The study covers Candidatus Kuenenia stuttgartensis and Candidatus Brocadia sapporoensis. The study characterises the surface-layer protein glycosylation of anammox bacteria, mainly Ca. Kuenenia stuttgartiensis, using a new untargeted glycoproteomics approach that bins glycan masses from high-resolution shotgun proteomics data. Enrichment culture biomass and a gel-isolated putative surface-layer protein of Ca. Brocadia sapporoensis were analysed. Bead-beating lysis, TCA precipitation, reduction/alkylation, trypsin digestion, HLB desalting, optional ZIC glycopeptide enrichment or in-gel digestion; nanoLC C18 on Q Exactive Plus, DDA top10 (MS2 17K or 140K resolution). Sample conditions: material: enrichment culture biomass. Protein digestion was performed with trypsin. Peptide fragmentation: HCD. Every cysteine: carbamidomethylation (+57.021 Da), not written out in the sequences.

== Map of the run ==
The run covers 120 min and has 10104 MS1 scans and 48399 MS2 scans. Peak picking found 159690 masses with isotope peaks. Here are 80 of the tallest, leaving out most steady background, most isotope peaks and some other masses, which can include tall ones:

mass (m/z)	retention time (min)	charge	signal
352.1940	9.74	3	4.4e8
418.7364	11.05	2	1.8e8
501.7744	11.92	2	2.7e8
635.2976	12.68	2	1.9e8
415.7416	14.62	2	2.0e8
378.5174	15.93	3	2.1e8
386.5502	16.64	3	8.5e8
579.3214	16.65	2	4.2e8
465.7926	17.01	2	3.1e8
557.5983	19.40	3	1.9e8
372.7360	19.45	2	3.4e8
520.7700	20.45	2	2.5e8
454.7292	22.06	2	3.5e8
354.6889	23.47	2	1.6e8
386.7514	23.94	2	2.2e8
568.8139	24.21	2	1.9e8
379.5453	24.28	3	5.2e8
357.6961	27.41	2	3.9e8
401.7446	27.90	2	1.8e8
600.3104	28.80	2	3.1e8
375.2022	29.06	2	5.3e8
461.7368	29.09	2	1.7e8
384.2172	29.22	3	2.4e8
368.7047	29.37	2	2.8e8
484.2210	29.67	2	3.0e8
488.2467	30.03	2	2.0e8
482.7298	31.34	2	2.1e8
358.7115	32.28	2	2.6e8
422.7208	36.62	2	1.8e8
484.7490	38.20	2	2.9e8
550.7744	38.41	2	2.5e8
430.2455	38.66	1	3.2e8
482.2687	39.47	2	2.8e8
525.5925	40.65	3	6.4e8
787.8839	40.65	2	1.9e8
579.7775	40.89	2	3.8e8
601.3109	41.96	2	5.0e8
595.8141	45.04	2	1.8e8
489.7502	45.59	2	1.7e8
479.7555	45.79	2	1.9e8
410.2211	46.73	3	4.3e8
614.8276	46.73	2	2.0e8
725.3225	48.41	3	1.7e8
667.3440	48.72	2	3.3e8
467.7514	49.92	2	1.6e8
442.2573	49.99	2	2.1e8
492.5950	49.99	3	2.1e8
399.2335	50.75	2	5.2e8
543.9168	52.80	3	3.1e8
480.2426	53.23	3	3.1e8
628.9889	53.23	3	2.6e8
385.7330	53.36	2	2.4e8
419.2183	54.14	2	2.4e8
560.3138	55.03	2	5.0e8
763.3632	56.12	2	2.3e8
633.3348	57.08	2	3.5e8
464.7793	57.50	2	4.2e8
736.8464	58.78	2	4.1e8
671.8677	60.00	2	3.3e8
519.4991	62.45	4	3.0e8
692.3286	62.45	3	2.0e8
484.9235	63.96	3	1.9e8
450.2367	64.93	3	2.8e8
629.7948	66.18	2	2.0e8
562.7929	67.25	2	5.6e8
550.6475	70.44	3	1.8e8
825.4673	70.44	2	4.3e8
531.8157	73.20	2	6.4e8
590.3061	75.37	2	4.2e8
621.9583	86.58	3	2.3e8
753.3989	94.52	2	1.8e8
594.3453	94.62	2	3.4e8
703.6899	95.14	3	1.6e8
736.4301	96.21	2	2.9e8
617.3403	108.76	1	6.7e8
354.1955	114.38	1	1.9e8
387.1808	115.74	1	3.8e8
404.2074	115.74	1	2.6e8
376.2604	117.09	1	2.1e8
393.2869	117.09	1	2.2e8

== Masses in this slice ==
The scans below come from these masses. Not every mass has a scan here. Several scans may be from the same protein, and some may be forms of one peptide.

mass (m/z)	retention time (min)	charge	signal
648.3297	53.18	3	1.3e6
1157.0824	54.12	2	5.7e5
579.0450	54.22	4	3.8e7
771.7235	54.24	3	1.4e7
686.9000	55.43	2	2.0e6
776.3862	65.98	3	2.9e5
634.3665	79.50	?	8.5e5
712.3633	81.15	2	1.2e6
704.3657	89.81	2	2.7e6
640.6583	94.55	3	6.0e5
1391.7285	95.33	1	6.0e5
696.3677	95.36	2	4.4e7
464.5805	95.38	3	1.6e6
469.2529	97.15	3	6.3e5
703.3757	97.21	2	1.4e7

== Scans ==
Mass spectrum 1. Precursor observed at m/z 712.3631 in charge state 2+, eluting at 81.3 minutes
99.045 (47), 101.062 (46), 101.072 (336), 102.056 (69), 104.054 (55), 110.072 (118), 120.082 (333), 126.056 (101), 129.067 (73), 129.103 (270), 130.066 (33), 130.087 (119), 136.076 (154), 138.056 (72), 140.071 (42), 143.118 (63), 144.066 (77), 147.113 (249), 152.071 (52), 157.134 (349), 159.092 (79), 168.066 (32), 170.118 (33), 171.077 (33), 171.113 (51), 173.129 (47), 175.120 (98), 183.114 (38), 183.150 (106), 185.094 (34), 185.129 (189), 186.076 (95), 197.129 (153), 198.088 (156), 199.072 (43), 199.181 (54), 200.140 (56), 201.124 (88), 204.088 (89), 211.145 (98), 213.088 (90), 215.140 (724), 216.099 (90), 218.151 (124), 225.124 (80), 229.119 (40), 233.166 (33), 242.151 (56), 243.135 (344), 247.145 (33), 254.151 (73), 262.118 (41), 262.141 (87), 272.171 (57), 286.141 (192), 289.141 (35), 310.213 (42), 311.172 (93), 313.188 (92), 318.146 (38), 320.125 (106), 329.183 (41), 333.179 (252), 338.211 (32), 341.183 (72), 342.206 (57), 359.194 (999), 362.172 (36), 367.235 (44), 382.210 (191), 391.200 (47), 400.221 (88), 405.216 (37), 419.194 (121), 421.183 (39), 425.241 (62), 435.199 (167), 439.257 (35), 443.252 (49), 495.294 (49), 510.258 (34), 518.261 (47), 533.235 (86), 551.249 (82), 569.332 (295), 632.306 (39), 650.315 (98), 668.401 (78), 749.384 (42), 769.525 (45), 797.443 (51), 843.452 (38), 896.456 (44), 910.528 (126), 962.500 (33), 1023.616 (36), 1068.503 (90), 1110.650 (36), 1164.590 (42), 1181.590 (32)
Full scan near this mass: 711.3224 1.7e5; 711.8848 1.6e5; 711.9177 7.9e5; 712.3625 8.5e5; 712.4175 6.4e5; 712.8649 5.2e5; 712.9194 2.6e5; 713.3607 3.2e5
Possible sequences:
1. EIIGDFVVW[Dioxidation]DAK (prob. 90%)
Protein: Nitrite oxidoreductase subunit A (narG, Q1PZD8, Kuenenia stuttgartiensis)
Fragment annotation:
m/z 102.056: a1
m/z 120.082: Imm-F
m/z 129.103: y1-H2O
m/z 130.087: y1-NH3
m/z 147.113: y1
m/z 159.092: Imm-W
m/z 200.140: y2-H2O
m/z 201.124: y2-NH3
m/z 215.140: a2
m/z 218.151: y2
m/z 225.124: b2-H2O
m/z 243.135: b2
m/z 286.141: internal IGD
m/z 320.125: internal GDF
m/z 333.179: y3
m/z 338.211: b3-H2O
m/z 362.172: internal DFV
m/z 419.194: internal GDFV
m/z 510.258: b5-H2O
m/z 533.235: y4-H2O
m/z 551.249: y4
m/z 632.306: y5-H2O
m/z 650.315: y5
m/z 749.384: y6
m/z 896.456: y7
m/z 1068.503: y9
m/z 1181.590: y10

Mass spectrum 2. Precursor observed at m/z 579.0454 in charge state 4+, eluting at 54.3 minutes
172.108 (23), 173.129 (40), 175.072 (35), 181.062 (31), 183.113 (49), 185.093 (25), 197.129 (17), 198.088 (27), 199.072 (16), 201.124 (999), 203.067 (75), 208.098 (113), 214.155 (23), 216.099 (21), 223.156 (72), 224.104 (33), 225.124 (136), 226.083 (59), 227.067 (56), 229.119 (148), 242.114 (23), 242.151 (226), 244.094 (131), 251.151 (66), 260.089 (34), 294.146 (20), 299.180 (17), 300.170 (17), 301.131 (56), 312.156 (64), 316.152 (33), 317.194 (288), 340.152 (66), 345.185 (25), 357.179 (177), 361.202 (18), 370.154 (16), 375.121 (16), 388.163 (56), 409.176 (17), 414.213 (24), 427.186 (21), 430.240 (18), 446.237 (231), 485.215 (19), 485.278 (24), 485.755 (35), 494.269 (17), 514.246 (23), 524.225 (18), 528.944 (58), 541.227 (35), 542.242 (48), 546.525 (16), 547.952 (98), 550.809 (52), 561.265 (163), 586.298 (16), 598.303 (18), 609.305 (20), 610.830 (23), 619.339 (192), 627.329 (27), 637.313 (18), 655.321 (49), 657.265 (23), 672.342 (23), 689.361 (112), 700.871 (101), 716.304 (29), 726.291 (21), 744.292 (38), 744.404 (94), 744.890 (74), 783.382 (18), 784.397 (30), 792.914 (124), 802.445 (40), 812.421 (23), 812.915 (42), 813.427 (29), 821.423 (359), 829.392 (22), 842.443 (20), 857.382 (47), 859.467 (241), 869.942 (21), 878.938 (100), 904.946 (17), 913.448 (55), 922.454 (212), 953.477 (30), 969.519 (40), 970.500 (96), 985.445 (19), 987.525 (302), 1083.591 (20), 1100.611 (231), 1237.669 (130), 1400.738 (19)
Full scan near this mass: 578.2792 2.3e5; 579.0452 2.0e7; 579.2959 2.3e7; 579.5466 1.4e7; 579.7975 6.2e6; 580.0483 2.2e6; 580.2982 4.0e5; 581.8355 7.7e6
Possible sequences:
1. LQDISDGPSYHIQGLKDEQR[Methyl] (prob. 85%)
Protein: Nitrite oxidoreductase subunit A (narG, Q1PZD8, Kuenenia stuttgartiensis)
Fragment annotation:
m/z 172.108: y1-NH3
m/z 173.129: internal IS-CO
m/z 175.072: internal SD-CO
m/z 183.113: internal IS-H2O
m/z 185.093: internal PS
m/z 201.124: internal IS
m/z 203.067: internal SD
m/z 214.155: a2
m/z 216.099: internal QD-CO
m/z 223.156: internal HI-CO
m/z 224.104: internal GPS-H2O
m/z 225.124: b2-NH3
m/z 229.119: internal DI
m/z 242.114: internal GPS
m/z 242.151: b2
m/z 244.094: internal QD
m/z 251.151: internal HI
m/z 260.089: internal SDG
m/z 300.170: y2-NH3
m/z 301.131: internal YH
m/z 316.152: internal DIS
m/z 317.194: y2
m/z 340.152: b3-NH3
m/z 345.185: y5²⁺
m/z 357.179: b3
m/z 370.154: internal SYH-H2O
m/z 388.163: internal SYH
m/z 414.213: internal YHI
m/z 430.240: y7²⁺
m/z 446.237: y3
m/z 485.215: internal PSYH
m/z 485.755: y8-NH3²⁺
m/z 494.269: y8²⁺
m/z 528.944: y13³⁺
m/z 547.952: y14³⁺
m/z 550.809: y9²⁺
m/z 561.265: y4
m/z 586.298: y15³⁺
m/z 598.303: internal PSYHI
m/z 610.830: y10-NH3²⁺
m/z 619.339: y10²⁺
m/z 689.361: y5
m/z 700.871: y11²⁺
m/z 784.397: y13-NH3²⁺
m/z 792.914: y13²⁺
m/z 802.445: y6
m/z 812.421: y14-H2O²⁺
m/z 821.423: y14²⁺
m/z 842.443: y7-NH3
m/z 859.467: y7
m/z 878.938: y15²⁺
m/z 913.448: y16-H2O²⁺
m/z 922.454: y16²⁺
m/z 969.519: y8-H2O
m/z 970.500: y8-NH3
m/z 987.525: y8
m/z 1083.591: y9-NH3
m/z 1100.611: y9
m/z 1237.669: y10
m/z 1400.738: y11

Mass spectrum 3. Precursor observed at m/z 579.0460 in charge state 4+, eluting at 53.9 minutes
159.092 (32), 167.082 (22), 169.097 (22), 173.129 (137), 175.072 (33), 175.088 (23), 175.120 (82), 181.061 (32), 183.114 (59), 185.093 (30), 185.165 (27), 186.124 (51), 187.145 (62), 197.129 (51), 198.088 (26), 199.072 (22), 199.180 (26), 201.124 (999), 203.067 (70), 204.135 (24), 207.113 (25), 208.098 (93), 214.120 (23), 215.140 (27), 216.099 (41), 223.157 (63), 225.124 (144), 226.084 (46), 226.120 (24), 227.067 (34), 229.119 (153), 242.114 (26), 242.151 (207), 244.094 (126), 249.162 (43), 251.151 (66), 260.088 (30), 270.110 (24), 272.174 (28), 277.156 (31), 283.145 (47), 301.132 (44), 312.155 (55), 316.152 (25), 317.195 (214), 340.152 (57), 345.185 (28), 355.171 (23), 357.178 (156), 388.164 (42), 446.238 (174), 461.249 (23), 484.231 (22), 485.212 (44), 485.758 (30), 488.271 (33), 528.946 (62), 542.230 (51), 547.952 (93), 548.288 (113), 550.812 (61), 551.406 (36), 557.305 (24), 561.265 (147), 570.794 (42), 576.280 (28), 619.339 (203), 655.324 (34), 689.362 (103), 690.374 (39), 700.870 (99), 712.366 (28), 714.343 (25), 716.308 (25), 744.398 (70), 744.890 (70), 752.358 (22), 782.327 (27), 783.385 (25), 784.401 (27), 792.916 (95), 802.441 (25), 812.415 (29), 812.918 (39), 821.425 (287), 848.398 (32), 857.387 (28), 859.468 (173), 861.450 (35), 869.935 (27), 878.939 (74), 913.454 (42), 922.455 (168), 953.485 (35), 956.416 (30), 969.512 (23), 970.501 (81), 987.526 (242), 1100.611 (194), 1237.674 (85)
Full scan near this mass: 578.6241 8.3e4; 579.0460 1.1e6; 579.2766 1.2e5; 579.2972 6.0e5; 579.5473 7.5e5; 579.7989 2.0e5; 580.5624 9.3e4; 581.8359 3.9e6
Same precursor as scan 2 and at about the same time. A modification may sit on another residue here, which would move the fragments between the two sites. Shared peaks include that scan's y10²⁺, y11²⁺, y13²⁺, y13³⁺, y14²⁺, y14³⁺, y15²⁺ and y16²⁺.
Possible sequences:
1. LQDISDGPSYHIQGLKDE[Methyl]QR (prob. 65%)
2. LQDISDGPSYHIQGLKDEQR[Methyl] (prob. 20%)
Protein: Nitrite oxidoreductase subunit A (narG, Q1PZD8, Kuenenia stuttgartiensis)
Fragment annotation (first sequence):
m/z 167.082: internal PS-H2O
m/z 173.129: internal IS-CO
m/z 175.072: internal SD-CO
m/z 175.120: y1
m/z 183.114: internal IS-H2O
m/z 185.093: internal PS
m/z 201.124: internal IS
m/z 203.067: internal SD
m/z 216.099: internal QD-CO
m/z 223.157: internal HI-CO
m/z 225.124: b2-NH3
m/z 229.119: internal DI
m/z 242.114: internal GPS
m/z 242.151: b2
m/z 244.094: internal QD
m/z 251.151: internal HI
m/z 260.088: internal SDG
m/z 270.110: internal DGP
m/z 301.132: internal YH
m/z 316.152: internal DIS
m/z 340.152: b3-NH3
m/z 345.185: y5²⁺
m/z 357.178: b3
m/z 388.164: internal SYH
m/z 446.238: y3
m/z 485.758: y8-NH3²⁺
m/z 528.946: y13³⁺
m/z 547.952: y14³⁺
m/z 548.288: y14³⁺ 13C
m/z 550.812: y9²⁺
m/z 561.265: y4
m/z 619.339: y10²⁺
m/z 689.362: y5
m/z 700.870: y11²⁺
m/z 784.401: y13-NH3²⁺
m/z 792.916: y13²⁺
m/z 802.441: y6
m/z 812.415: y14-H2O²⁺
m/z 812.918: y14-H2O²⁺ 13C
m/z 821.425: y14²⁺
m/z 859.468: y7
m/z 869.935: y15-H2O²⁺
m/z 878.939: y15²⁺
m/z 913.454: y16-H2O²⁺
m/z 922.455: y16²⁺
m/z 969.512: y8-H2O
m/z 970.501: y8-NH3
m/z 987.526: y8
m/z 1100.611: y9
m/z 1237.674: y10

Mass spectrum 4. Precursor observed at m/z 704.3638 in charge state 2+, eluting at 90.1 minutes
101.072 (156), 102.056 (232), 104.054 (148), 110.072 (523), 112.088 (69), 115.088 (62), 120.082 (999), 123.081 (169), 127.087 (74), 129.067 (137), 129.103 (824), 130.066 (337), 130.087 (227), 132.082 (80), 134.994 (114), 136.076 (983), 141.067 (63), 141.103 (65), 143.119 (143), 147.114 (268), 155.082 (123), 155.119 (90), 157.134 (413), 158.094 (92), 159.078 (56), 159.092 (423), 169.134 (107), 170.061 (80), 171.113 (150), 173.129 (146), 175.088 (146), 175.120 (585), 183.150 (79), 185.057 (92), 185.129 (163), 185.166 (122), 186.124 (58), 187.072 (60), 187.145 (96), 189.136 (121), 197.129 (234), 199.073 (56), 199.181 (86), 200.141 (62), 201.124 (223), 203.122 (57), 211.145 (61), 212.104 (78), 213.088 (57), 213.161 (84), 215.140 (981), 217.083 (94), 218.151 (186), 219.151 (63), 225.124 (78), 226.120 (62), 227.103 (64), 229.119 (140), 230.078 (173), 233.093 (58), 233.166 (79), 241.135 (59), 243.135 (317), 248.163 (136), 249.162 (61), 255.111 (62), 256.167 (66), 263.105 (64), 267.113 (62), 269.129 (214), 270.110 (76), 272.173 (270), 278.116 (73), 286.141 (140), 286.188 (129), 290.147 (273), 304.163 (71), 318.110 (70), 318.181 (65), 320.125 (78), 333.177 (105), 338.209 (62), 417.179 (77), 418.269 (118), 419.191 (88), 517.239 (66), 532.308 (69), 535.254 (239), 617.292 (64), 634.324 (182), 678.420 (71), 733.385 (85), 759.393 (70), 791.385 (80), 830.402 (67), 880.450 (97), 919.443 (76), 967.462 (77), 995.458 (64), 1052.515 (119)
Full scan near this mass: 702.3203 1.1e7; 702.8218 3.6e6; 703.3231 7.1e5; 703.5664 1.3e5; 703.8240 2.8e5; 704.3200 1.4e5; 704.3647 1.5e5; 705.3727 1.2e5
Against scan 1, the neutral mass is about 16.00 Da lighter. Shared peaks include that scan's b2, y1, y2 and y3. Moved by the same mass: scan 1's y4 to 535.254, y5 to 634.324, y6 to 733.385, y9 to 1052.515.
Possible sequences:
1. EIIGDFVVW[Oxidation]DAK (prob. 90%)
Protein: Nitrite oxidoreductase subunit A (narG, Q1PZD8, Kuenenia stuttgartiensis)
Fragment annotation:
m/z 102.056: a1
m/z 120.082: Imm-F
m/z 129.103: y1-H2O
m/z 130.087: y1-NH3
m/z 147.114: y1
m/z 159.092: Imm-W
m/z 200.141: y2-H2O
m/z 201.124: y2-NH3
m/z 215.140: a2
m/z 218.151: y2
m/z 225.124: b2-H2O
m/z 243.135: b2
m/z 286.141: internal IGD
m/z 320.125: internal GDF
m/z 333.177: y3
m/z 338.209: b3-H2O
m/z 417.179: internal VW[Oxidation]D
m/z 517.239: y4-H2O
m/z 535.254: y4
m/z 617.292: y5-NH3
m/z 634.324: y5
m/z 733.385: y6
m/z 1052.515: y9

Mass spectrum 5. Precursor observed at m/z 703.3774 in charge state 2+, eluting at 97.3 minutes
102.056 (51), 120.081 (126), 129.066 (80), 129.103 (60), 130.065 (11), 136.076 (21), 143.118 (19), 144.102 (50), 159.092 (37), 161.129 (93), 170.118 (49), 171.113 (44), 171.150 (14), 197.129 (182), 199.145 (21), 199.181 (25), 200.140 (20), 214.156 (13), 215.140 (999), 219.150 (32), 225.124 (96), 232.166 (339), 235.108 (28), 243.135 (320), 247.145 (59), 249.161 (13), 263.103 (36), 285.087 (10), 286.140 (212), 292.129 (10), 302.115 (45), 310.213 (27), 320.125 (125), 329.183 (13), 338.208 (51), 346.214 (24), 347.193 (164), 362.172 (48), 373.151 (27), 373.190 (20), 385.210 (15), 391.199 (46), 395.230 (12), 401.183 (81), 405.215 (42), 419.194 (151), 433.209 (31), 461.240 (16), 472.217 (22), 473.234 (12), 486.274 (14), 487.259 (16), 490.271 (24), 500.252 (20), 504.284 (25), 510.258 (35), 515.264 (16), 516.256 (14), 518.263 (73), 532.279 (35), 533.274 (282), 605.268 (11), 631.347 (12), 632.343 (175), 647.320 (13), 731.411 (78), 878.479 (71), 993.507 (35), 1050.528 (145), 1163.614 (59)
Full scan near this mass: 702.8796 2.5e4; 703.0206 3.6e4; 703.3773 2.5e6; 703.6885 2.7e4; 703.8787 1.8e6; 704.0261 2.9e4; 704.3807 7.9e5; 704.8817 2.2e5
Possible sequences: unidentified

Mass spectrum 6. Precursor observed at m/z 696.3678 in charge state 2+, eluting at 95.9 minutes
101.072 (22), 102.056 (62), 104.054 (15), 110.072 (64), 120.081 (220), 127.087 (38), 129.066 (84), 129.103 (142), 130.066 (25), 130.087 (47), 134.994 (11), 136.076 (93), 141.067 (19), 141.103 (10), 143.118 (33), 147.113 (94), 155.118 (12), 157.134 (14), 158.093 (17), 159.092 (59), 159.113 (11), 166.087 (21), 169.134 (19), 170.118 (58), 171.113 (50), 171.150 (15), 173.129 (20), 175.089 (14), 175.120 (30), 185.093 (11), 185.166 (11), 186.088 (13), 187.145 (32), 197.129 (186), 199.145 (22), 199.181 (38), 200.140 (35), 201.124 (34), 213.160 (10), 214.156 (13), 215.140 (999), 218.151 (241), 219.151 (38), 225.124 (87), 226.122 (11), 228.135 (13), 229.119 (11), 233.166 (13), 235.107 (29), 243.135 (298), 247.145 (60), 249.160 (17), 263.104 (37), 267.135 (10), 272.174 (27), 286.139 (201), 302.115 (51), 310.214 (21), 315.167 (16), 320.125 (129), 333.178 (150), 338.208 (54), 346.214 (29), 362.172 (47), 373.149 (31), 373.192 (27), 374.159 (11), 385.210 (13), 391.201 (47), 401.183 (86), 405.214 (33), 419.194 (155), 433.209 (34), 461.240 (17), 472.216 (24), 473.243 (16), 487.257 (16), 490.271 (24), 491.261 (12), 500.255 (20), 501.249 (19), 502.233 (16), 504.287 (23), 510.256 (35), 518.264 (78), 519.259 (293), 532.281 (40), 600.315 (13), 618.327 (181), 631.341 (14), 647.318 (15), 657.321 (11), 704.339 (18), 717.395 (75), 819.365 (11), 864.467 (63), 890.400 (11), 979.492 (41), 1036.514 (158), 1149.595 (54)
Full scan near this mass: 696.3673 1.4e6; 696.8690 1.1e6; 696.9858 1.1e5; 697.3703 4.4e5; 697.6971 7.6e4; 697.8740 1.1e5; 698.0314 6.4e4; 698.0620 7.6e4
Relative to scan 4, this peptide measures about 15.99 Da lighter. Shared peaks include that scan's b2, y1, y2 and y3. Moved by the same mass: that scan's y4 to 519.259, y5 to 618.327, y6 to 717.395, y9 to 1036.514.
Possible sequences:
1. EIIGDFVVWDAK (prob. 99%)
Protein: Nitrite oxidoreductase subunit A (narG, Q1PZD8, Kuenenia stuttgartiensis)
Fragment annotation:
m/z 102.056: a1
m/z 120.081: Imm-F
m/z 129.103: y1-H2O
m/z 130.087: y1-NH3
m/z 143.118: internal IG-CO
m/z 147.113: y1
m/z 159.092: Imm-W
m/z 171.113: internal IG
m/z 171.150: internal VV-CO
m/z 199.145: internal VV
m/z 200.140: y2-H2O
m/z 201.124: y2-NH3
m/z 215.140: a2
m/z 218.151: y2
m/z 219.151: internal FV-CO
m/z 225.124: b2-H2O
m/z 235.107: internal DF-CO
m/z 243.135: b2
m/z 247.145: internal FV
m/z 263.104: internal DF
m/z 286.139: internal IGD
m/z 302.115: internal WD
m/z 315.167: y3-H2O
m/z 320.125: internal GDF
m/z 333.178: y3
m/z 338.208: b3-H2O
m/z 346.214: internal FVV
m/z 362.172: internal DFV
m/z 373.149: internal WDA
m/z 401.183: internal VWD
m/z 419.194: internal GDFV
m/z 433.209: internal IGDF
m/z 461.240: internal DFVV
m/z 500.255: internal VVWD
m/z 501.249: y4-H2O
m/z 502.233: y4-NH3
m/z 510.256: b5-H2O
m/z 519.259: y4
m/z 600.315: y5-H2O
m/z 618.327: y5
m/z 657.321: b6-H2O
m/z 717.395: y6
m/z 864.467: y7
m/z 979.492: y8
m/z 1036.514: y9
m/z 1149.595: y10

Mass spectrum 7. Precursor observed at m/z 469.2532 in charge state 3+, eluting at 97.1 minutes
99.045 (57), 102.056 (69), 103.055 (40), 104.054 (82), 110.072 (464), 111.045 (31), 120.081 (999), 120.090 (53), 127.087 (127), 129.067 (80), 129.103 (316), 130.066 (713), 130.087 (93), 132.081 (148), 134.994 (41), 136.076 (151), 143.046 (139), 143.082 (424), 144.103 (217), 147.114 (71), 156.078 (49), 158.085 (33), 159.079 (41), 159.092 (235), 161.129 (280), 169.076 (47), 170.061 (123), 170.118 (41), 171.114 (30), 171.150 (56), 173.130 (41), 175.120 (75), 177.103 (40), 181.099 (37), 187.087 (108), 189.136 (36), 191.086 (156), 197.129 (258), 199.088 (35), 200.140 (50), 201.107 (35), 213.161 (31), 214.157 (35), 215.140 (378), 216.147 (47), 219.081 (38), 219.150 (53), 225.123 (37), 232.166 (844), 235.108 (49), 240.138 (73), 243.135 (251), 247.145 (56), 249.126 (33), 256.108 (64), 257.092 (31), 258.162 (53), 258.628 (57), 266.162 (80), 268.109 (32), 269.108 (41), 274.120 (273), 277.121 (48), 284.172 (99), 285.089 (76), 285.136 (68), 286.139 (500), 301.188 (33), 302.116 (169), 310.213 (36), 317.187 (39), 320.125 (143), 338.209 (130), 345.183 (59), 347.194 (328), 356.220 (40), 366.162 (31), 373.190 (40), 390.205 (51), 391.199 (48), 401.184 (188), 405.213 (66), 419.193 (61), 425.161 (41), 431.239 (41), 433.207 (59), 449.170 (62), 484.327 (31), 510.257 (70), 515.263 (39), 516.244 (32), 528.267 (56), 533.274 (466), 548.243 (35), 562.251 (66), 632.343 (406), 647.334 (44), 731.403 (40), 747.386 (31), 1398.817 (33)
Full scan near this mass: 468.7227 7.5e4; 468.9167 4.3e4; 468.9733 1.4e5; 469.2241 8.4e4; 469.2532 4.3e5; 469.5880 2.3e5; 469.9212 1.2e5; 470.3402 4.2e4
Possible sequences: not identified

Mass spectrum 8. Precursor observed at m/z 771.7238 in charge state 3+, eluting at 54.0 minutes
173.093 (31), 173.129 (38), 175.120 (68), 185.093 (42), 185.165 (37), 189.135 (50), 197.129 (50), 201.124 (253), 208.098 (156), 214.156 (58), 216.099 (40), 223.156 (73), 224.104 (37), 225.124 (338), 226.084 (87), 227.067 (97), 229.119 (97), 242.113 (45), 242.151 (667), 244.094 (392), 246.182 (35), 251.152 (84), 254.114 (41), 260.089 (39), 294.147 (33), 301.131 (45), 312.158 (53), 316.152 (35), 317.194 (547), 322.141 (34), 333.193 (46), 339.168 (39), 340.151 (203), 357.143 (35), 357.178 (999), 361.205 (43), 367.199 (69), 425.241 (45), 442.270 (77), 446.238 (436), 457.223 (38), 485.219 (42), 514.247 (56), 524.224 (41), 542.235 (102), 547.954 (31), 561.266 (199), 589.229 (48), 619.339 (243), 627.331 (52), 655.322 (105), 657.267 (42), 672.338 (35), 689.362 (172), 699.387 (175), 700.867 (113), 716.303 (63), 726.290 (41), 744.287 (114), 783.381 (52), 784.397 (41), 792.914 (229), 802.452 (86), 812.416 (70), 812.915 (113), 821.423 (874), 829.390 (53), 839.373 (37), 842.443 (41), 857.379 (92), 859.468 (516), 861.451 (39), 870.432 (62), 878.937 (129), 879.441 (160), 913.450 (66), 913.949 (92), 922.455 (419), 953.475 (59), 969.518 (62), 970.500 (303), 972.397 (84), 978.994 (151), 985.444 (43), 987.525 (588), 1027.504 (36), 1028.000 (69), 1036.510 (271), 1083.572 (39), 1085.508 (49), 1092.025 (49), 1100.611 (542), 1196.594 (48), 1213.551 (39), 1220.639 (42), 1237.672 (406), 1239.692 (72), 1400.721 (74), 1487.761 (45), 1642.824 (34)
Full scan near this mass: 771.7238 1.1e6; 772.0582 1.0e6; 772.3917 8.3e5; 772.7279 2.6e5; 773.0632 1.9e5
Same neutral mass as scan 2, at another charge and at about the same time. Shared peaks include scan 2's y10, y10²⁺, y11, y11²⁺, y13²⁺, y14²⁺, y15²⁺ and y16²⁺.
Possible sequences:
1. LQDISDGPSYHIQGLKDEQR[Methyl] (prob. 70%)
2. LQDISDGPSYHIQGLKDE[Methyl]QR (prob. 20%)
Protein: Nitrite oxidoreductase subunit A (narG, Q1PZD8, Kuenenia stuttgartiensis)
Fragment annotation (first sequence):
m/z 173.129: internal IS-CO
m/z 185.093: internal PS
m/z 189.135: y1
m/z 201.124: internal IS
m/z 214.156: a2
m/z 216.099: internal QD-CO
m/z 223.156: internal HI-CO
m/z 224.104: internal GPS-H2O
m/z 225.124: b2-NH3
m/z 229.119: internal DI
m/z 242.113: internal GPS
m/z 242.151: b2
m/z 244.094: internal QD
m/z 251.152: internal HI
m/z 260.089: internal SDG
m/z 301.131: internal YH
m/z 316.152: internal DIS
m/z 317.194: y2
m/z 339.168: b3-H2O
m/z 340.151: b3-NH3
m/z 357.143: internal SDGP
m/z 357.178: b3
m/z 446.238: y3
m/z 485.219: internal PSYH
m/z 561.266: y4
m/z 619.339: y10²⁺
m/z 672.338: y5-NH3
m/z 689.362: y5
m/z 700.867: y11²⁺
m/z 784.397: y13-NH3²⁺
m/z 792.914: y13²⁺
m/z 802.452: y6
m/z 812.416: y14-H2O²⁺
m/z 812.915: y14-H2O²⁺ 13C
m/z 821.423: y14²⁺
m/z 842.443: y7-NH3
m/z 859.468: y7
m/z 870.432: y15-NH3²⁺
m/z 878.937: y15²⁺
m/z 879.441: y15²⁺ 13C
m/z 913.450: y16-H2O²⁺
m/z 913.949: y16-NH3²⁺
m/z 922.455: y16²⁺
m/z 969.518: y8-H2O
m/z 970.500: y8-NH3
m/z 978.994: y17²⁺
m/z 987.525: y8
m/z 1027.504: y18-H2O²⁺
m/z 1028.000: y18-NH3²⁺
m/z 1036.510: y18²⁺
m/z 1092.025: y19-NH3²⁺
m/z 1100.611: y9
m/z 1213.551: b11
m/z 1220.639: y10-NH3
m/z 1237.672: y10
m/z 1400.721: y11
m/z 1487.761: y12

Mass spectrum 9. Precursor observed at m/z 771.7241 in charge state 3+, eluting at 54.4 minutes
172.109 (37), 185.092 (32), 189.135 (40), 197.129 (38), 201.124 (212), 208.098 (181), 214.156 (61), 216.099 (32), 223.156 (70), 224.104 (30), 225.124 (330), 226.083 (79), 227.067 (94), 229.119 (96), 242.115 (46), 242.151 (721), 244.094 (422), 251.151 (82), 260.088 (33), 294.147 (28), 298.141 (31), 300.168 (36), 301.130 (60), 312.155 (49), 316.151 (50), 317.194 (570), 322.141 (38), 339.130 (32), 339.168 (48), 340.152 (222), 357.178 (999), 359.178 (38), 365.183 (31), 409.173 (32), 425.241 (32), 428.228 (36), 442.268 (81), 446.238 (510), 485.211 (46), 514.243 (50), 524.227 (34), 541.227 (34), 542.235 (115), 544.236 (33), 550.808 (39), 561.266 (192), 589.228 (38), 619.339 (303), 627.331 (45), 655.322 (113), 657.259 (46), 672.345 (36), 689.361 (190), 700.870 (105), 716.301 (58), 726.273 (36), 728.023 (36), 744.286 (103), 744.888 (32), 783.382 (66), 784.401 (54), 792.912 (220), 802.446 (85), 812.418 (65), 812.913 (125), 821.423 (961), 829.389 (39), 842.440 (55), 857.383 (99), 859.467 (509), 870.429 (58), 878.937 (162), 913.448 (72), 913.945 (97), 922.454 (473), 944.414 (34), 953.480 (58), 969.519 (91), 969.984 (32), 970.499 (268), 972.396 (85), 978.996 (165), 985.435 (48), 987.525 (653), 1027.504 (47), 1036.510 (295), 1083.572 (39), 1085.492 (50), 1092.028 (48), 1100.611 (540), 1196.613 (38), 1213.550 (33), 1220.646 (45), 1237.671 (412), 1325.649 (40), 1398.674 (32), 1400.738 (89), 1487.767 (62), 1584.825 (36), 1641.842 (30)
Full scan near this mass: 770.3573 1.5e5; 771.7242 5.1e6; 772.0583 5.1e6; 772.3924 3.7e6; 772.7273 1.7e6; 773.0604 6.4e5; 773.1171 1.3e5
Same neutral mass as scan 2, in a different charge state and at about the same time. The peaks in common include scan 2's y10, y10²⁺, y11, y11²⁺, y13²⁺, y14²⁺, y15²⁺ and y16²⁺.
Possible sequences:
1. LQDISDGPSYHIQGLKDEQR[Methyl] (prob. 90%)
Protein: Nitrite oxidoreductase subunit A (narG, Q1PZD8, Kuenenia stuttgartiensis)
Fragment annotation:
m/z 172.109: y1-NH3
m/z 185.092: internal PS
m/z 189.135: y1
m/z 201.124: internal IS
m/z 214.156: a2
m/z 216.099: internal QD-CO
m/z 223.156: internal HI-CO
m/z 224.104: internal GPS-H2O
m/z 225.124: b2-NH3
m/z 229.119: internal DI
m/z 242.115: internal GPS
m/z 242.151: b2
m/z 244.094: internal QD
m/z 251.151: internal HI
m/z 260.088: internal SDG
m/z 298.141: internal DIS-H2O
m/z 300.168: y2-NH3
m/z 301.130: internal YH
m/z 316.151: internal DIS
m/z 317.194: y2
m/z 339.168: b3-H2O
m/z 340.152: b3-NH3
m/z 357.178: b3
m/z 428.228: y3-H2O
m/z 446.238: y3
m/z 544.236: y4-NH3
m/z 550.808: y9²⁺
m/z 561.266: y4
m/z 619.339: y10²⁺
m/z 689.361: y5
m/z 700.870: y11²⁺
m/z 784.401: y13-NH3²⁺
m/z 792.912: y13²⁺
m/z 802.446: y6
m/z 812.418: y14-H2O²⁺
m/z 812.913: b15²⁺
m/z 821.423: y14²⁺
m/z 842.440: y7-NH3
m/z 859.467: y7
m/z 870.429: y15-NH3²⁺
m/z 878.937: y15²⁺
m/z 913.448: y16-H2O²⁺
m/z 913.945: y16-NH3²⁺
m/z 922.454: y16²⁺
m/z 969.519: y8-H2O
m/z 969.984: y17-H2O²⁺
m/z 970.499: y8-NH3
m/z 978.996: y17²⁺
m/z 987.525: y8
m/z 1027.504: y18-H2O²⁺
m/z 1036.510: y18²⁺
m/z 1092.028: y19-NH3²⁺
m/z 1100.611: y9
m/z 1213.550: b11
m/z 1220.646: y10-NH3
m/z 1237.671: y10
m/z 1400.738: y11
m/z 1487.767: y12
m/z 1584.825: y13
m/z 1641.842: y14

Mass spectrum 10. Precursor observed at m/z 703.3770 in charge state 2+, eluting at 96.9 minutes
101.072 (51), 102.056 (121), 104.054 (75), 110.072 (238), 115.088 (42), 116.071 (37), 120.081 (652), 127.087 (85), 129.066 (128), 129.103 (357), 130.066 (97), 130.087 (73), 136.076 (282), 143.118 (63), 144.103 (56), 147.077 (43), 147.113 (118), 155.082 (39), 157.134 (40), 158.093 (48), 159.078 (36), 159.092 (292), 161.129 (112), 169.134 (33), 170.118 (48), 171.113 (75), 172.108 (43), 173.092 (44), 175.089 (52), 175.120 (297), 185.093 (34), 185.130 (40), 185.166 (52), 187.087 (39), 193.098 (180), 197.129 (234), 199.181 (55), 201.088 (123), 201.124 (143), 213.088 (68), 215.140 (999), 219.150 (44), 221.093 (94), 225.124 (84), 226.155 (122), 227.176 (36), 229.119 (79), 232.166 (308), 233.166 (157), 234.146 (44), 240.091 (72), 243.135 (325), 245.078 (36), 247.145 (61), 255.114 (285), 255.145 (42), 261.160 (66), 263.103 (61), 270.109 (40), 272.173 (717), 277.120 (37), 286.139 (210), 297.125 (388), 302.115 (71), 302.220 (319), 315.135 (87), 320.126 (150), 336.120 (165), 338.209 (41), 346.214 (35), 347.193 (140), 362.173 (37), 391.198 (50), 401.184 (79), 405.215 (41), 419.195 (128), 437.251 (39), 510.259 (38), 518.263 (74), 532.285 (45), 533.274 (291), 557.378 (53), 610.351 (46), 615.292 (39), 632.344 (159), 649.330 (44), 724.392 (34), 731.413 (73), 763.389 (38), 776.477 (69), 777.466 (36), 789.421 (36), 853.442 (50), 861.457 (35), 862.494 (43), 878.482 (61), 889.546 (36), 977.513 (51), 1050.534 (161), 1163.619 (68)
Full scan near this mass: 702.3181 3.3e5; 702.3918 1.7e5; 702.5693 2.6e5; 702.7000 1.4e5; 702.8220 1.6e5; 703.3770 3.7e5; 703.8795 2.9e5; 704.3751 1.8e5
Possible sequences: unidentified

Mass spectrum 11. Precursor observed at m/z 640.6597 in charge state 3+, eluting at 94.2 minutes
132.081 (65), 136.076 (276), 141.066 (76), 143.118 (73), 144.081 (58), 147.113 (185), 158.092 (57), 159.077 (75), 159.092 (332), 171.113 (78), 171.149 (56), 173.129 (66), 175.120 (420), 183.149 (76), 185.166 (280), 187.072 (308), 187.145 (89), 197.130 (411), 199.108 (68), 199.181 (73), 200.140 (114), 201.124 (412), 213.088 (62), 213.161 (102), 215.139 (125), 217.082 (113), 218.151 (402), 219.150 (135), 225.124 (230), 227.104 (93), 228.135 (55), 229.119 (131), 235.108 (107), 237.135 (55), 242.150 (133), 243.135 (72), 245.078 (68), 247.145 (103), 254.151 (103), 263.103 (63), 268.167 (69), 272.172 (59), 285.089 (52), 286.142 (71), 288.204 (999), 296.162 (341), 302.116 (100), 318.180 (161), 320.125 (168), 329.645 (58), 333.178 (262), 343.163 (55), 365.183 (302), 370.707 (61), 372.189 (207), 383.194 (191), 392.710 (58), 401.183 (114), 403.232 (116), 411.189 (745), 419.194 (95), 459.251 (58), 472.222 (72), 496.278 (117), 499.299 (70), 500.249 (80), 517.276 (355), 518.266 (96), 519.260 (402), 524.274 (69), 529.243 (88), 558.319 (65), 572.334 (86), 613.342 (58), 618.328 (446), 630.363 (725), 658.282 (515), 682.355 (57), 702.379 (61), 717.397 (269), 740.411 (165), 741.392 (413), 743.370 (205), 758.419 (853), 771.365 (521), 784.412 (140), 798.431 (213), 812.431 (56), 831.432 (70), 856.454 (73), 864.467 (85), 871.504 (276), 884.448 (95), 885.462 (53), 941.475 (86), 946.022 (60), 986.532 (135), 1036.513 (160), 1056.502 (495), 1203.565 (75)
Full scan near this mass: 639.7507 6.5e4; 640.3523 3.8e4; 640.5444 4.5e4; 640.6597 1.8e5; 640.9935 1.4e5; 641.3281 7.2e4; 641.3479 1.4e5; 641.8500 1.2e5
Relative to scan 6, this peptide measures about 528.24 Da heavier. The peaks in common include that scan's y1, y2, y3, y4, y5, y6, y7 and y9. Moved by the same mass: scan 6's b2 to 771.365 (b6 here).
Possible sequences:
1. DEQREIIGDFVVWDAK (prob. 99%)
Protein: Nitrite oxidoreductase subunit A (narG, Q1PZD8, Kuenenia stuttgartiensis)
Fragment annotation:
m/z 147.113: y1
m/z 159.092: Imm-W
m/z 200.140: y2-H2O
m/z 201.124: y2-NH3
m/z 217.082: a2
m/z 218.151: y2
m/z 245.078: b2
m/z 286.142: internal IGD
m/z 320.125: internal GDF
m/z 329.645: b5²⁺
m/z 333.178: y3
m/z 401.183: internal VWD
m/z 419.194: internal GDFV
m/z 472.222: internal VWDA
m/z 500.249: internal VVWD
m/z 519.260: y4
m/z 529.243: b4
m/z 618.328: y5
m/z 658.282: b5
m/z 717.397: y6
m/z 743.370: a6
m/z 771.365: b6
m/z 856.454: a7
m/z 864.467: y7
m/z 884.448: b7
m/z 941.475: b8
m/z 1036.513: y9
m/z 1056.502: b9
m/z 1203.565: b10

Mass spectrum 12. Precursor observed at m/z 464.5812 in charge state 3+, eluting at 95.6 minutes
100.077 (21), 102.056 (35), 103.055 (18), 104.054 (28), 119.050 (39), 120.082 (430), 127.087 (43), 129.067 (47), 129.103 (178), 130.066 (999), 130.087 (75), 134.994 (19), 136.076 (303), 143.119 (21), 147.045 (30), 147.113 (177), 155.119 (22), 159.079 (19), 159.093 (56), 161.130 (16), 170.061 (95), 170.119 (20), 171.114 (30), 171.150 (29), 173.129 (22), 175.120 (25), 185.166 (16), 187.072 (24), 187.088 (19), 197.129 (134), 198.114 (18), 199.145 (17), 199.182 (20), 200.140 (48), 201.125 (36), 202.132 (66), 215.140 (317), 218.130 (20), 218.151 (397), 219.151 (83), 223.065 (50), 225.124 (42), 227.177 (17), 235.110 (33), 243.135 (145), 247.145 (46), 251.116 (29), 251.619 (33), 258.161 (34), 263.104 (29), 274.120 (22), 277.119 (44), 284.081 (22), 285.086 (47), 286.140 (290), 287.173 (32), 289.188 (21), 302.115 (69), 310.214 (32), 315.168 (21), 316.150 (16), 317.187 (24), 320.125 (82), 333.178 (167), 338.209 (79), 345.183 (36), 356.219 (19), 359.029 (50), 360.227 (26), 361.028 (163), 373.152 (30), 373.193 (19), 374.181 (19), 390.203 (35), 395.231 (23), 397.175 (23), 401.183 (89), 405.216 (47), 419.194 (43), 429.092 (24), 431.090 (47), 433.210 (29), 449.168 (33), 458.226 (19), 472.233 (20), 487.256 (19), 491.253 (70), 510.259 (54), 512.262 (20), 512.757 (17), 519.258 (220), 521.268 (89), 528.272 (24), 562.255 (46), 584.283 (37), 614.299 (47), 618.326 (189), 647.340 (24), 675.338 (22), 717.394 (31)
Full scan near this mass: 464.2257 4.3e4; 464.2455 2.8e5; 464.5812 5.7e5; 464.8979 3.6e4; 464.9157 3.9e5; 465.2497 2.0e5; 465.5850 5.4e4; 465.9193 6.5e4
The same neutral mass as scan 6, at another charge and at about the same time. Recurring here: that scan's b2, y1, y2, y3, y4, y5 and y6.
Possible sequences:
1. EIIGDFVVWDAK (prob. 99%)
Protein: Nitrite oxidoreductase subunit A (narG, Q1PZD8, Kuenenia stuttgartiensis)
Fragment annotation:
m/z 102.056: a1
m/z 120.082: Imm-F
m/z 129.103: y1-H2O
m/z 130.087: y1-NH3
m/z 147.113: y1
m/z 159.093: Imm-W
m/z 200.140: y2-H2O
m/z 201.125: y2-NH3
m/z 215.140: a2
m/z 218.151: y2
m/z 225.124: b2-H2O
m/z 243.135: b2
m/z 251.619: y4-NH3²⁺
m/z 286.140: internal IGD
m/z 315.168: y3-H2O
m/z 316.150: y3-NH3
m/z 320.125: internal GDF
m/z 333.178: y3
m/z 338.209: b3-H2O
m/z 356.219: b3
m/z 373.152: internal WDA
m/z 395.231: b4-H2O
m/z 401.183: internal VWD
m/z 419.194: internal GDFV
m/z 433.210: internal IGDF
m/z 510.259: b5-H2O
m/z 519.258: y4
m/z 528.272: b5
m/z 618.326: y5
m/z 647.340: a6
m/z 675.338: b6
m/z 717.394: y6

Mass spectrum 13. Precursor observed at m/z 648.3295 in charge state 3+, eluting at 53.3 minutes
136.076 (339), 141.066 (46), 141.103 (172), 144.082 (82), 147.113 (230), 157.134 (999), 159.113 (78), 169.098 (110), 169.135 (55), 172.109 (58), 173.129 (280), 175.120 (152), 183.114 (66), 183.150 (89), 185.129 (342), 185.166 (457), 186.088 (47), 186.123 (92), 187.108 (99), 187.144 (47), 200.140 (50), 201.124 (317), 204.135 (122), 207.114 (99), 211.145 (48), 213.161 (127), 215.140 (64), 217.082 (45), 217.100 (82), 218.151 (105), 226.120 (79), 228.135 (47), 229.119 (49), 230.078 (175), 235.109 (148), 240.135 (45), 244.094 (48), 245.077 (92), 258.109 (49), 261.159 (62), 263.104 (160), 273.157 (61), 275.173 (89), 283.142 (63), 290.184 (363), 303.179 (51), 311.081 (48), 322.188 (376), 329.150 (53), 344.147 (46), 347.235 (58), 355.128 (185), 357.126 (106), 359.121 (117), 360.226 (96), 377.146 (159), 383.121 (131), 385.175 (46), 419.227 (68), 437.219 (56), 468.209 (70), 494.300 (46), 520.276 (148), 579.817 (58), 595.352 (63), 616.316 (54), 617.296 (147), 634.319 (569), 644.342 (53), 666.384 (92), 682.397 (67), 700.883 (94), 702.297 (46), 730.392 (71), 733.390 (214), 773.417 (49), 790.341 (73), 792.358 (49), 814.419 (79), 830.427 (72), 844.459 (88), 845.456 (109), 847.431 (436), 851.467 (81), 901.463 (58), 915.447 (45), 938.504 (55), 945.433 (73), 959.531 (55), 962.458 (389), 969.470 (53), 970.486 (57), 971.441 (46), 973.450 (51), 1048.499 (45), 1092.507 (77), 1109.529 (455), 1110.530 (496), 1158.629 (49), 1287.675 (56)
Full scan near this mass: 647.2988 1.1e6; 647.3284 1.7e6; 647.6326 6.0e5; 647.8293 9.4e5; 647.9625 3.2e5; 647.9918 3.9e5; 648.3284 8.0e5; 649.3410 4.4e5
Possible sequences:
1. ISDGPSYHIQGLKDEQR (prob. 45%)
Protein: Nitrite oxidoreductase subunit A (narG, Q1PZD8, Kuenenia stuttgartiensis), if the peptide is right
Fragment annotation:
m/z 136.076: Imm-Y
m/z 173.129: a2
m/z 175.120: y1
m/z 183.114: b2-H2O
m/z 201.124: b2
m/z 303.179: y2
m/z 814.419: y14²⁺
m/z 845.456: y7
m/z 915.447: y16²⁺

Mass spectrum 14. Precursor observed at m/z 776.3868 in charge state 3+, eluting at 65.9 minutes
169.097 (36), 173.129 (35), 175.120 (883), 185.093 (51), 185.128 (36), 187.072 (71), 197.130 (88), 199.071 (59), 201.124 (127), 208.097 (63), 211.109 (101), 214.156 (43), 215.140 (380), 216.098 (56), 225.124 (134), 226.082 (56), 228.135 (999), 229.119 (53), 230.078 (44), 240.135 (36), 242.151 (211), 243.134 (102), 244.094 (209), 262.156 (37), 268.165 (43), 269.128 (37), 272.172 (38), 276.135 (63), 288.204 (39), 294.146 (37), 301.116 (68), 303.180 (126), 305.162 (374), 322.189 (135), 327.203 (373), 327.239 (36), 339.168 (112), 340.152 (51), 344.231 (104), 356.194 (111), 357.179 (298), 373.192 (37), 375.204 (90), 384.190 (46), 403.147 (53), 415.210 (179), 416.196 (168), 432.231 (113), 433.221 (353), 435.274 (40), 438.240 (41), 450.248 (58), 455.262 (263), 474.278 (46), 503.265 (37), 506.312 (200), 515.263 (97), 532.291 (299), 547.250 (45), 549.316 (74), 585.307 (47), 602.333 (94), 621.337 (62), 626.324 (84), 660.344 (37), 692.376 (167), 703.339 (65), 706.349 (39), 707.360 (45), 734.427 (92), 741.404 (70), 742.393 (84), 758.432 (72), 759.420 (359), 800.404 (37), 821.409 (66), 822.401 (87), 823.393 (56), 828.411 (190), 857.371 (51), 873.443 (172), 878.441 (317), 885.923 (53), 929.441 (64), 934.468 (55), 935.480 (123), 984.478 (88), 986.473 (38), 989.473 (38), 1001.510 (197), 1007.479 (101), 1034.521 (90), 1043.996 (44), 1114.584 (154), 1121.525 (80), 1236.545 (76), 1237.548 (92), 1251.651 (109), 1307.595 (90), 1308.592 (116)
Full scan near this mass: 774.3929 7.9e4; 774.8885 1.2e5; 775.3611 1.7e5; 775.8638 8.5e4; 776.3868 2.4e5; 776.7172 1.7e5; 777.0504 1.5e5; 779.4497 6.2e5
Relative to scan 2, this peptide measures about 13.99 Da heavier. Shared peaks include scan 2's b2 and b3. Moved by the same mass: that scan's y5 to 703.339, y7 to 873.443, y8 to 1001.510, y9 to 1114.584, y10 to 1251.651.
Possible sequences:
1. LQDISDGPSYHIQGLK[Formyl]DEQR (prob. 85%)
Protein: Nitrite oxidoreductase subunit A (narG, Q1PZD8, Kuenenia stuttgartiensis)
Fragment annotation:
m/z 175.120: y1
m/z 208.097: y3-NH3²⁺
m/z 214.156: a2
m/z 225.124: b2-NH3
m/z 242.151: b2
m/z 303.180: y2
m/z 327.203: internal GLK[Formyl]
m/z 339.168: b3-H2O
m/z 340.152: b3-NH3
m/z 357.179: b3
m/z 455.262: internal QGLK[Formyl]
m/z 547.250: y4
m/z 626.324: y10²⁺
m/z 703.339: y5
m/z 828.411: y14²⁺
m/z 873.443: y7
m/z 885.923: y15²⁺
m/z 929.441: y16²⁺
m/z 984.478: y8-NH3
m/z 1001.510: y8
m/z 1114.584: y9
m/z 1251.651: y10

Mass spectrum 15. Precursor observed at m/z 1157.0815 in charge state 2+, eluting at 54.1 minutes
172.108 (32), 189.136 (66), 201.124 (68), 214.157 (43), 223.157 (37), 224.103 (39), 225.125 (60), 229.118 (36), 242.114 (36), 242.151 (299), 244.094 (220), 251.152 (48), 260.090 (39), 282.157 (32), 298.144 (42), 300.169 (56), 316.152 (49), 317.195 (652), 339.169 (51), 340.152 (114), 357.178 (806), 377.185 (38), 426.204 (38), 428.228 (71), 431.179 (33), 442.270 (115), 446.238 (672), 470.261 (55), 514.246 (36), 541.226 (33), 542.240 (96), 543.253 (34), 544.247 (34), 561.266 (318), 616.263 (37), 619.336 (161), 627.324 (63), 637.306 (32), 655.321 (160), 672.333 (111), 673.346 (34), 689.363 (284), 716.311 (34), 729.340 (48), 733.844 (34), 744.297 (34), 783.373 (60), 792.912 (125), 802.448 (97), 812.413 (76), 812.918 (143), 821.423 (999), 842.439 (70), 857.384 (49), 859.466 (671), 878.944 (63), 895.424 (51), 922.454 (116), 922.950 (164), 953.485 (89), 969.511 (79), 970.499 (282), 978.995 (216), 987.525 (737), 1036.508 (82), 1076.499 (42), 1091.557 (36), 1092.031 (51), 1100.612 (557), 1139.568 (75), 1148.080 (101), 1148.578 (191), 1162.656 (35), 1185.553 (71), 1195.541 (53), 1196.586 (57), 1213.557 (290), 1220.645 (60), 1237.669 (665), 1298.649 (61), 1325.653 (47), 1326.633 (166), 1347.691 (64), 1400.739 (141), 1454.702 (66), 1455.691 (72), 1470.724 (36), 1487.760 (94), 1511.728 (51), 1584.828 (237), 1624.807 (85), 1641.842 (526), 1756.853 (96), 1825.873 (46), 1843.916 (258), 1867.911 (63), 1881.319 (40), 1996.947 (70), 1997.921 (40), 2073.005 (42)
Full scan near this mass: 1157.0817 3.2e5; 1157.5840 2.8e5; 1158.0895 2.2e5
The same neutral mass as scan 9, in a different charge state and at about the same time. Shared peaks include scan 9's y13, y13²⁺, y14, y14²⁺, y15²⁺, y16²⁺, y17²⁺ and y18²⁺.
Possible sequences:
1. LQDISDGPSYHIQGLKDEQR[Methyl] (prob. 90%)
Protein: Nitrite oxidoreductase subunit A (narG, Q1PZD8, Kuenenia stuttgartiensis)
Fragment annotation:
m/z 172.108: y1-NH3
m/z 189.136: y1
m/z 201.124: internal IS
m/z 214.157: a2
m/z 223.157: internal HI-CO
m/z 224.103: internal GPS-H2O
m/z 225.125: b2-NH3
m/z 229.118: internal DI
m/z 242.114: internal GPS
m/z 242.151: b2
m/z 244.094: internal QD
m/z 251.152: internal HI
m/z 260.090: internal SDG
m/z 298.144: internal DIS-H2O
m/z 300.169: y2-NH3
m/z 316.152: internal DIS
m/z 317.195: y2
m/z 339.169: b3-H2O
m/z 340.152: b3-NH3
m/z 357.178: b3
m/z 428.228: y3-H2O
m/z 431.179: internal DISD
m/z 442.270: a4
m/z 446.238: y3
m/z 470.261: b4
m/z 543.253: y4-H2O
m/z 561.266: y4
m/z 619.336: y10²⁺
m/z 672.333: b6
m/z 689.363: y5
m/z 729.340: b7
m/z 792.912: y13²⁺
m/z 802.448: y6
m/z 812.413: y14-H2O²⁺
m/z 812.918: b15²⁺
m/z 821.423: y14²⁺
m/z 842.439: y7-NH3
m/z 859.466: y7
m/z 878.944: y15²⁺
m/z 895.424: b9-H2O
m/z 922.454: y16²⁺
m/z 922.950: y16²⁺ 13C
m/z 969.511: y8-H2O
m/z 970.499: y8-NH3
m/z 978.995: y17²⁺
m/z 987.525: y8
m/z 1036.508: y18²⁺
m/z 1076.499: b10
m/z 1092.031: y19-NH3²⁺
m/z 1100.612: y9
m/z 1148.080: p-H2O²⁺
m/z 1148.578: p-NH3²⁺
m/z 1185.553: a11
m/z 1195.541: b11-H2O
m/z 1213.557: b11
m/z 1220.645: y10-NH3
m/z 1237.669: y10
m/z 1298.649: a12
m/z 1326.633: b12
m/z 1400.739: y11
m/z 1454.702: b13
m/z 1470.724: y12-NH3
m/z 1487.760: y12
m/z 1511.728: b14
m/z 1584.828: y13
m/z 1624.807: b15
m/z 1641.842: y14
m/z 1756.853: y15
m/z 1825.873: y16-H2O
m/z 1843.916: y16
m/z 1867.911: b17
m/z 1996.947: b18

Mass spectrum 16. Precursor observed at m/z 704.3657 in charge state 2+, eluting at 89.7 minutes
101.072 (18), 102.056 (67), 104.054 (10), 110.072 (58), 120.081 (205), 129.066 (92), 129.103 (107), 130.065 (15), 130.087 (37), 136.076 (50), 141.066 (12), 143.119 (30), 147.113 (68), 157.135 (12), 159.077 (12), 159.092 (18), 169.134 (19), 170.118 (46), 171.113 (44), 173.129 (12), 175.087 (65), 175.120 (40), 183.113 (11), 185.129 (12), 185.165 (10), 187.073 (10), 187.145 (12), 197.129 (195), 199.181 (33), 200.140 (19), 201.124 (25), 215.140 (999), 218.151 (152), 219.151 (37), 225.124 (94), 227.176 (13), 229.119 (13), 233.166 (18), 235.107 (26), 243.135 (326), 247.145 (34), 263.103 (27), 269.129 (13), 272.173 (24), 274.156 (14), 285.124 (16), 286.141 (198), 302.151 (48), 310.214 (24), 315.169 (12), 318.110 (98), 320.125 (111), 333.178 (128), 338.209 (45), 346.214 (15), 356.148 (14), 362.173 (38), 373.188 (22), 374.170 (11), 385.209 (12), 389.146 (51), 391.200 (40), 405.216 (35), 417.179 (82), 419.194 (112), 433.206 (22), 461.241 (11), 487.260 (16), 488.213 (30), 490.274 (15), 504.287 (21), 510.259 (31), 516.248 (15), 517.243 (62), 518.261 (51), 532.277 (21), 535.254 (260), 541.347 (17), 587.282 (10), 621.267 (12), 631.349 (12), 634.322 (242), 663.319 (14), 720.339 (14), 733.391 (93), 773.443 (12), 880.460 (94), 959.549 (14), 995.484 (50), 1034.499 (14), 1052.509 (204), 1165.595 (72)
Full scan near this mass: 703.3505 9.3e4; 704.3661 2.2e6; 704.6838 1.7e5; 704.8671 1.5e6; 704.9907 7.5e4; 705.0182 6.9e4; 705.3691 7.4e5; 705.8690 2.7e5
Same precursor as scan 4 and at about the same time. The peaks in common include that scan's b2, y1, y2, y3, y4, y5, y6 and y9.
Possible sequences:
1. EIIGDFVVW[Oxidation]DAK (prob. 90%)
Protein: Nitrite oxidoreductase subunit A (narG, Q1PZD8, Kuenenia stuttgartiensis)
Fragment annotation:
m/z 102.056: a1
m/z 120.081: Imm-F
m/z 129.103: y1-H2O
m/z 130.087: y1-NH3
m/z 143.119: internal IG-CO
m/z 147.113: y1
m/z 159.077: internal DA-CO
m/z 159.092: Imm-W
m/z 171.113: internal IG
m/z 187.073: internal DA
m/z 199.181: internal II-CO
m/z 200.140: y2-H2O
m/z 201.124: y2-NH3
m/z 215.140: a2
m/z 218.151: y2
m/z 219.151: internal FV-CO
m/z 225.124: b2-H2O
m/z 227.176: internal II
m/z 235.107: internal DF-CO
m/z 243.135: b2
m/z 247.145: internal FV
m/z 263.103: internal DF
m/z 274.156: internal VW[Oxidation]-CO
m/z 286.141: internal IGD
m/z 302.151: internal VW[Oxidation]
m/z 315.169: y3-H2O
m/z 318.110: internal W[Oxidation]D
m/z 320.125: internal GDF
m/z 333.178: y3
m/z 338.209: b3-H2O
m/z 346.214: internal FVV
m/z 362.173: internal DFV
m/z 389.146: internal W[Oxidation]DA
m/z 417.179: internal VW[Oxidation]D
m/z 419.194: internal GDFV
m/z 433.206: internal IGDF
m/z 461.241: internal DFVV
m/z 488.213: internal VW[Oxidation]DA
m/z 510.259: b5-H2O
m/z 516.248: internal VVW[Oxidation]D
m/z 517.243: y4-H2O
m/z 535.254: y4
m/z 634.322: y5
m/z 733.391: y6
m/z 880.460: y7
m/z 995.484: y8
m/z 1034.499: y9-H2O
m/z 1052.509: y9
m/z 1165.595: y10

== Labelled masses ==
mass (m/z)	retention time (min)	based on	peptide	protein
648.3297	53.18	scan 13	ISDGPSYHIQGLKDEQR (only a guess)	narG, if the peptide is right
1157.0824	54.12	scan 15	LQDISDGPSYHIQGLKDEQR[Methyl]	narG
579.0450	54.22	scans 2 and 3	LQDISDGPSYHIQGLKDEQR[Methyl]	narG
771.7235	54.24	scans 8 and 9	LQDISDGPSYHIQGLKDEQR[Methyl]	narG
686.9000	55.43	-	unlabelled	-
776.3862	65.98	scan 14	LQDISDGPSYHIQGLK[Formyl]DEQR	narG
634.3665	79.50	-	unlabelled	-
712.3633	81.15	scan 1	EIIGDFVVW[Dioxidation]DAK	narG
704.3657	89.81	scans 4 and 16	EIIGDFVVW[Oxidation]DAK	narG
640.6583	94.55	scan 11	DEQREIIGDFVVWDAK	narG
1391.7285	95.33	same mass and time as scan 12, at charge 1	EIIGDFVVWDAK	narG
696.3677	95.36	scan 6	EIIGDFVVWDAK	narG
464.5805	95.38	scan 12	EIIGDFVVWDAK	narG
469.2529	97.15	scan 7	unlabelled	-
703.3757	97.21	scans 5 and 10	unlabelled	-

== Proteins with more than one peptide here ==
- Scans 1, 2, 3, 4, 6, 8, 9, 11, 12, 14, 15 and 16: 3 peptides of Nitrite oxidoreductase subunit A (narG, Q1PZD8, Kuenenia stuttgartiensis). These scans cover residues 406-437 of its 1148 residues. Scan 13 may belong here too.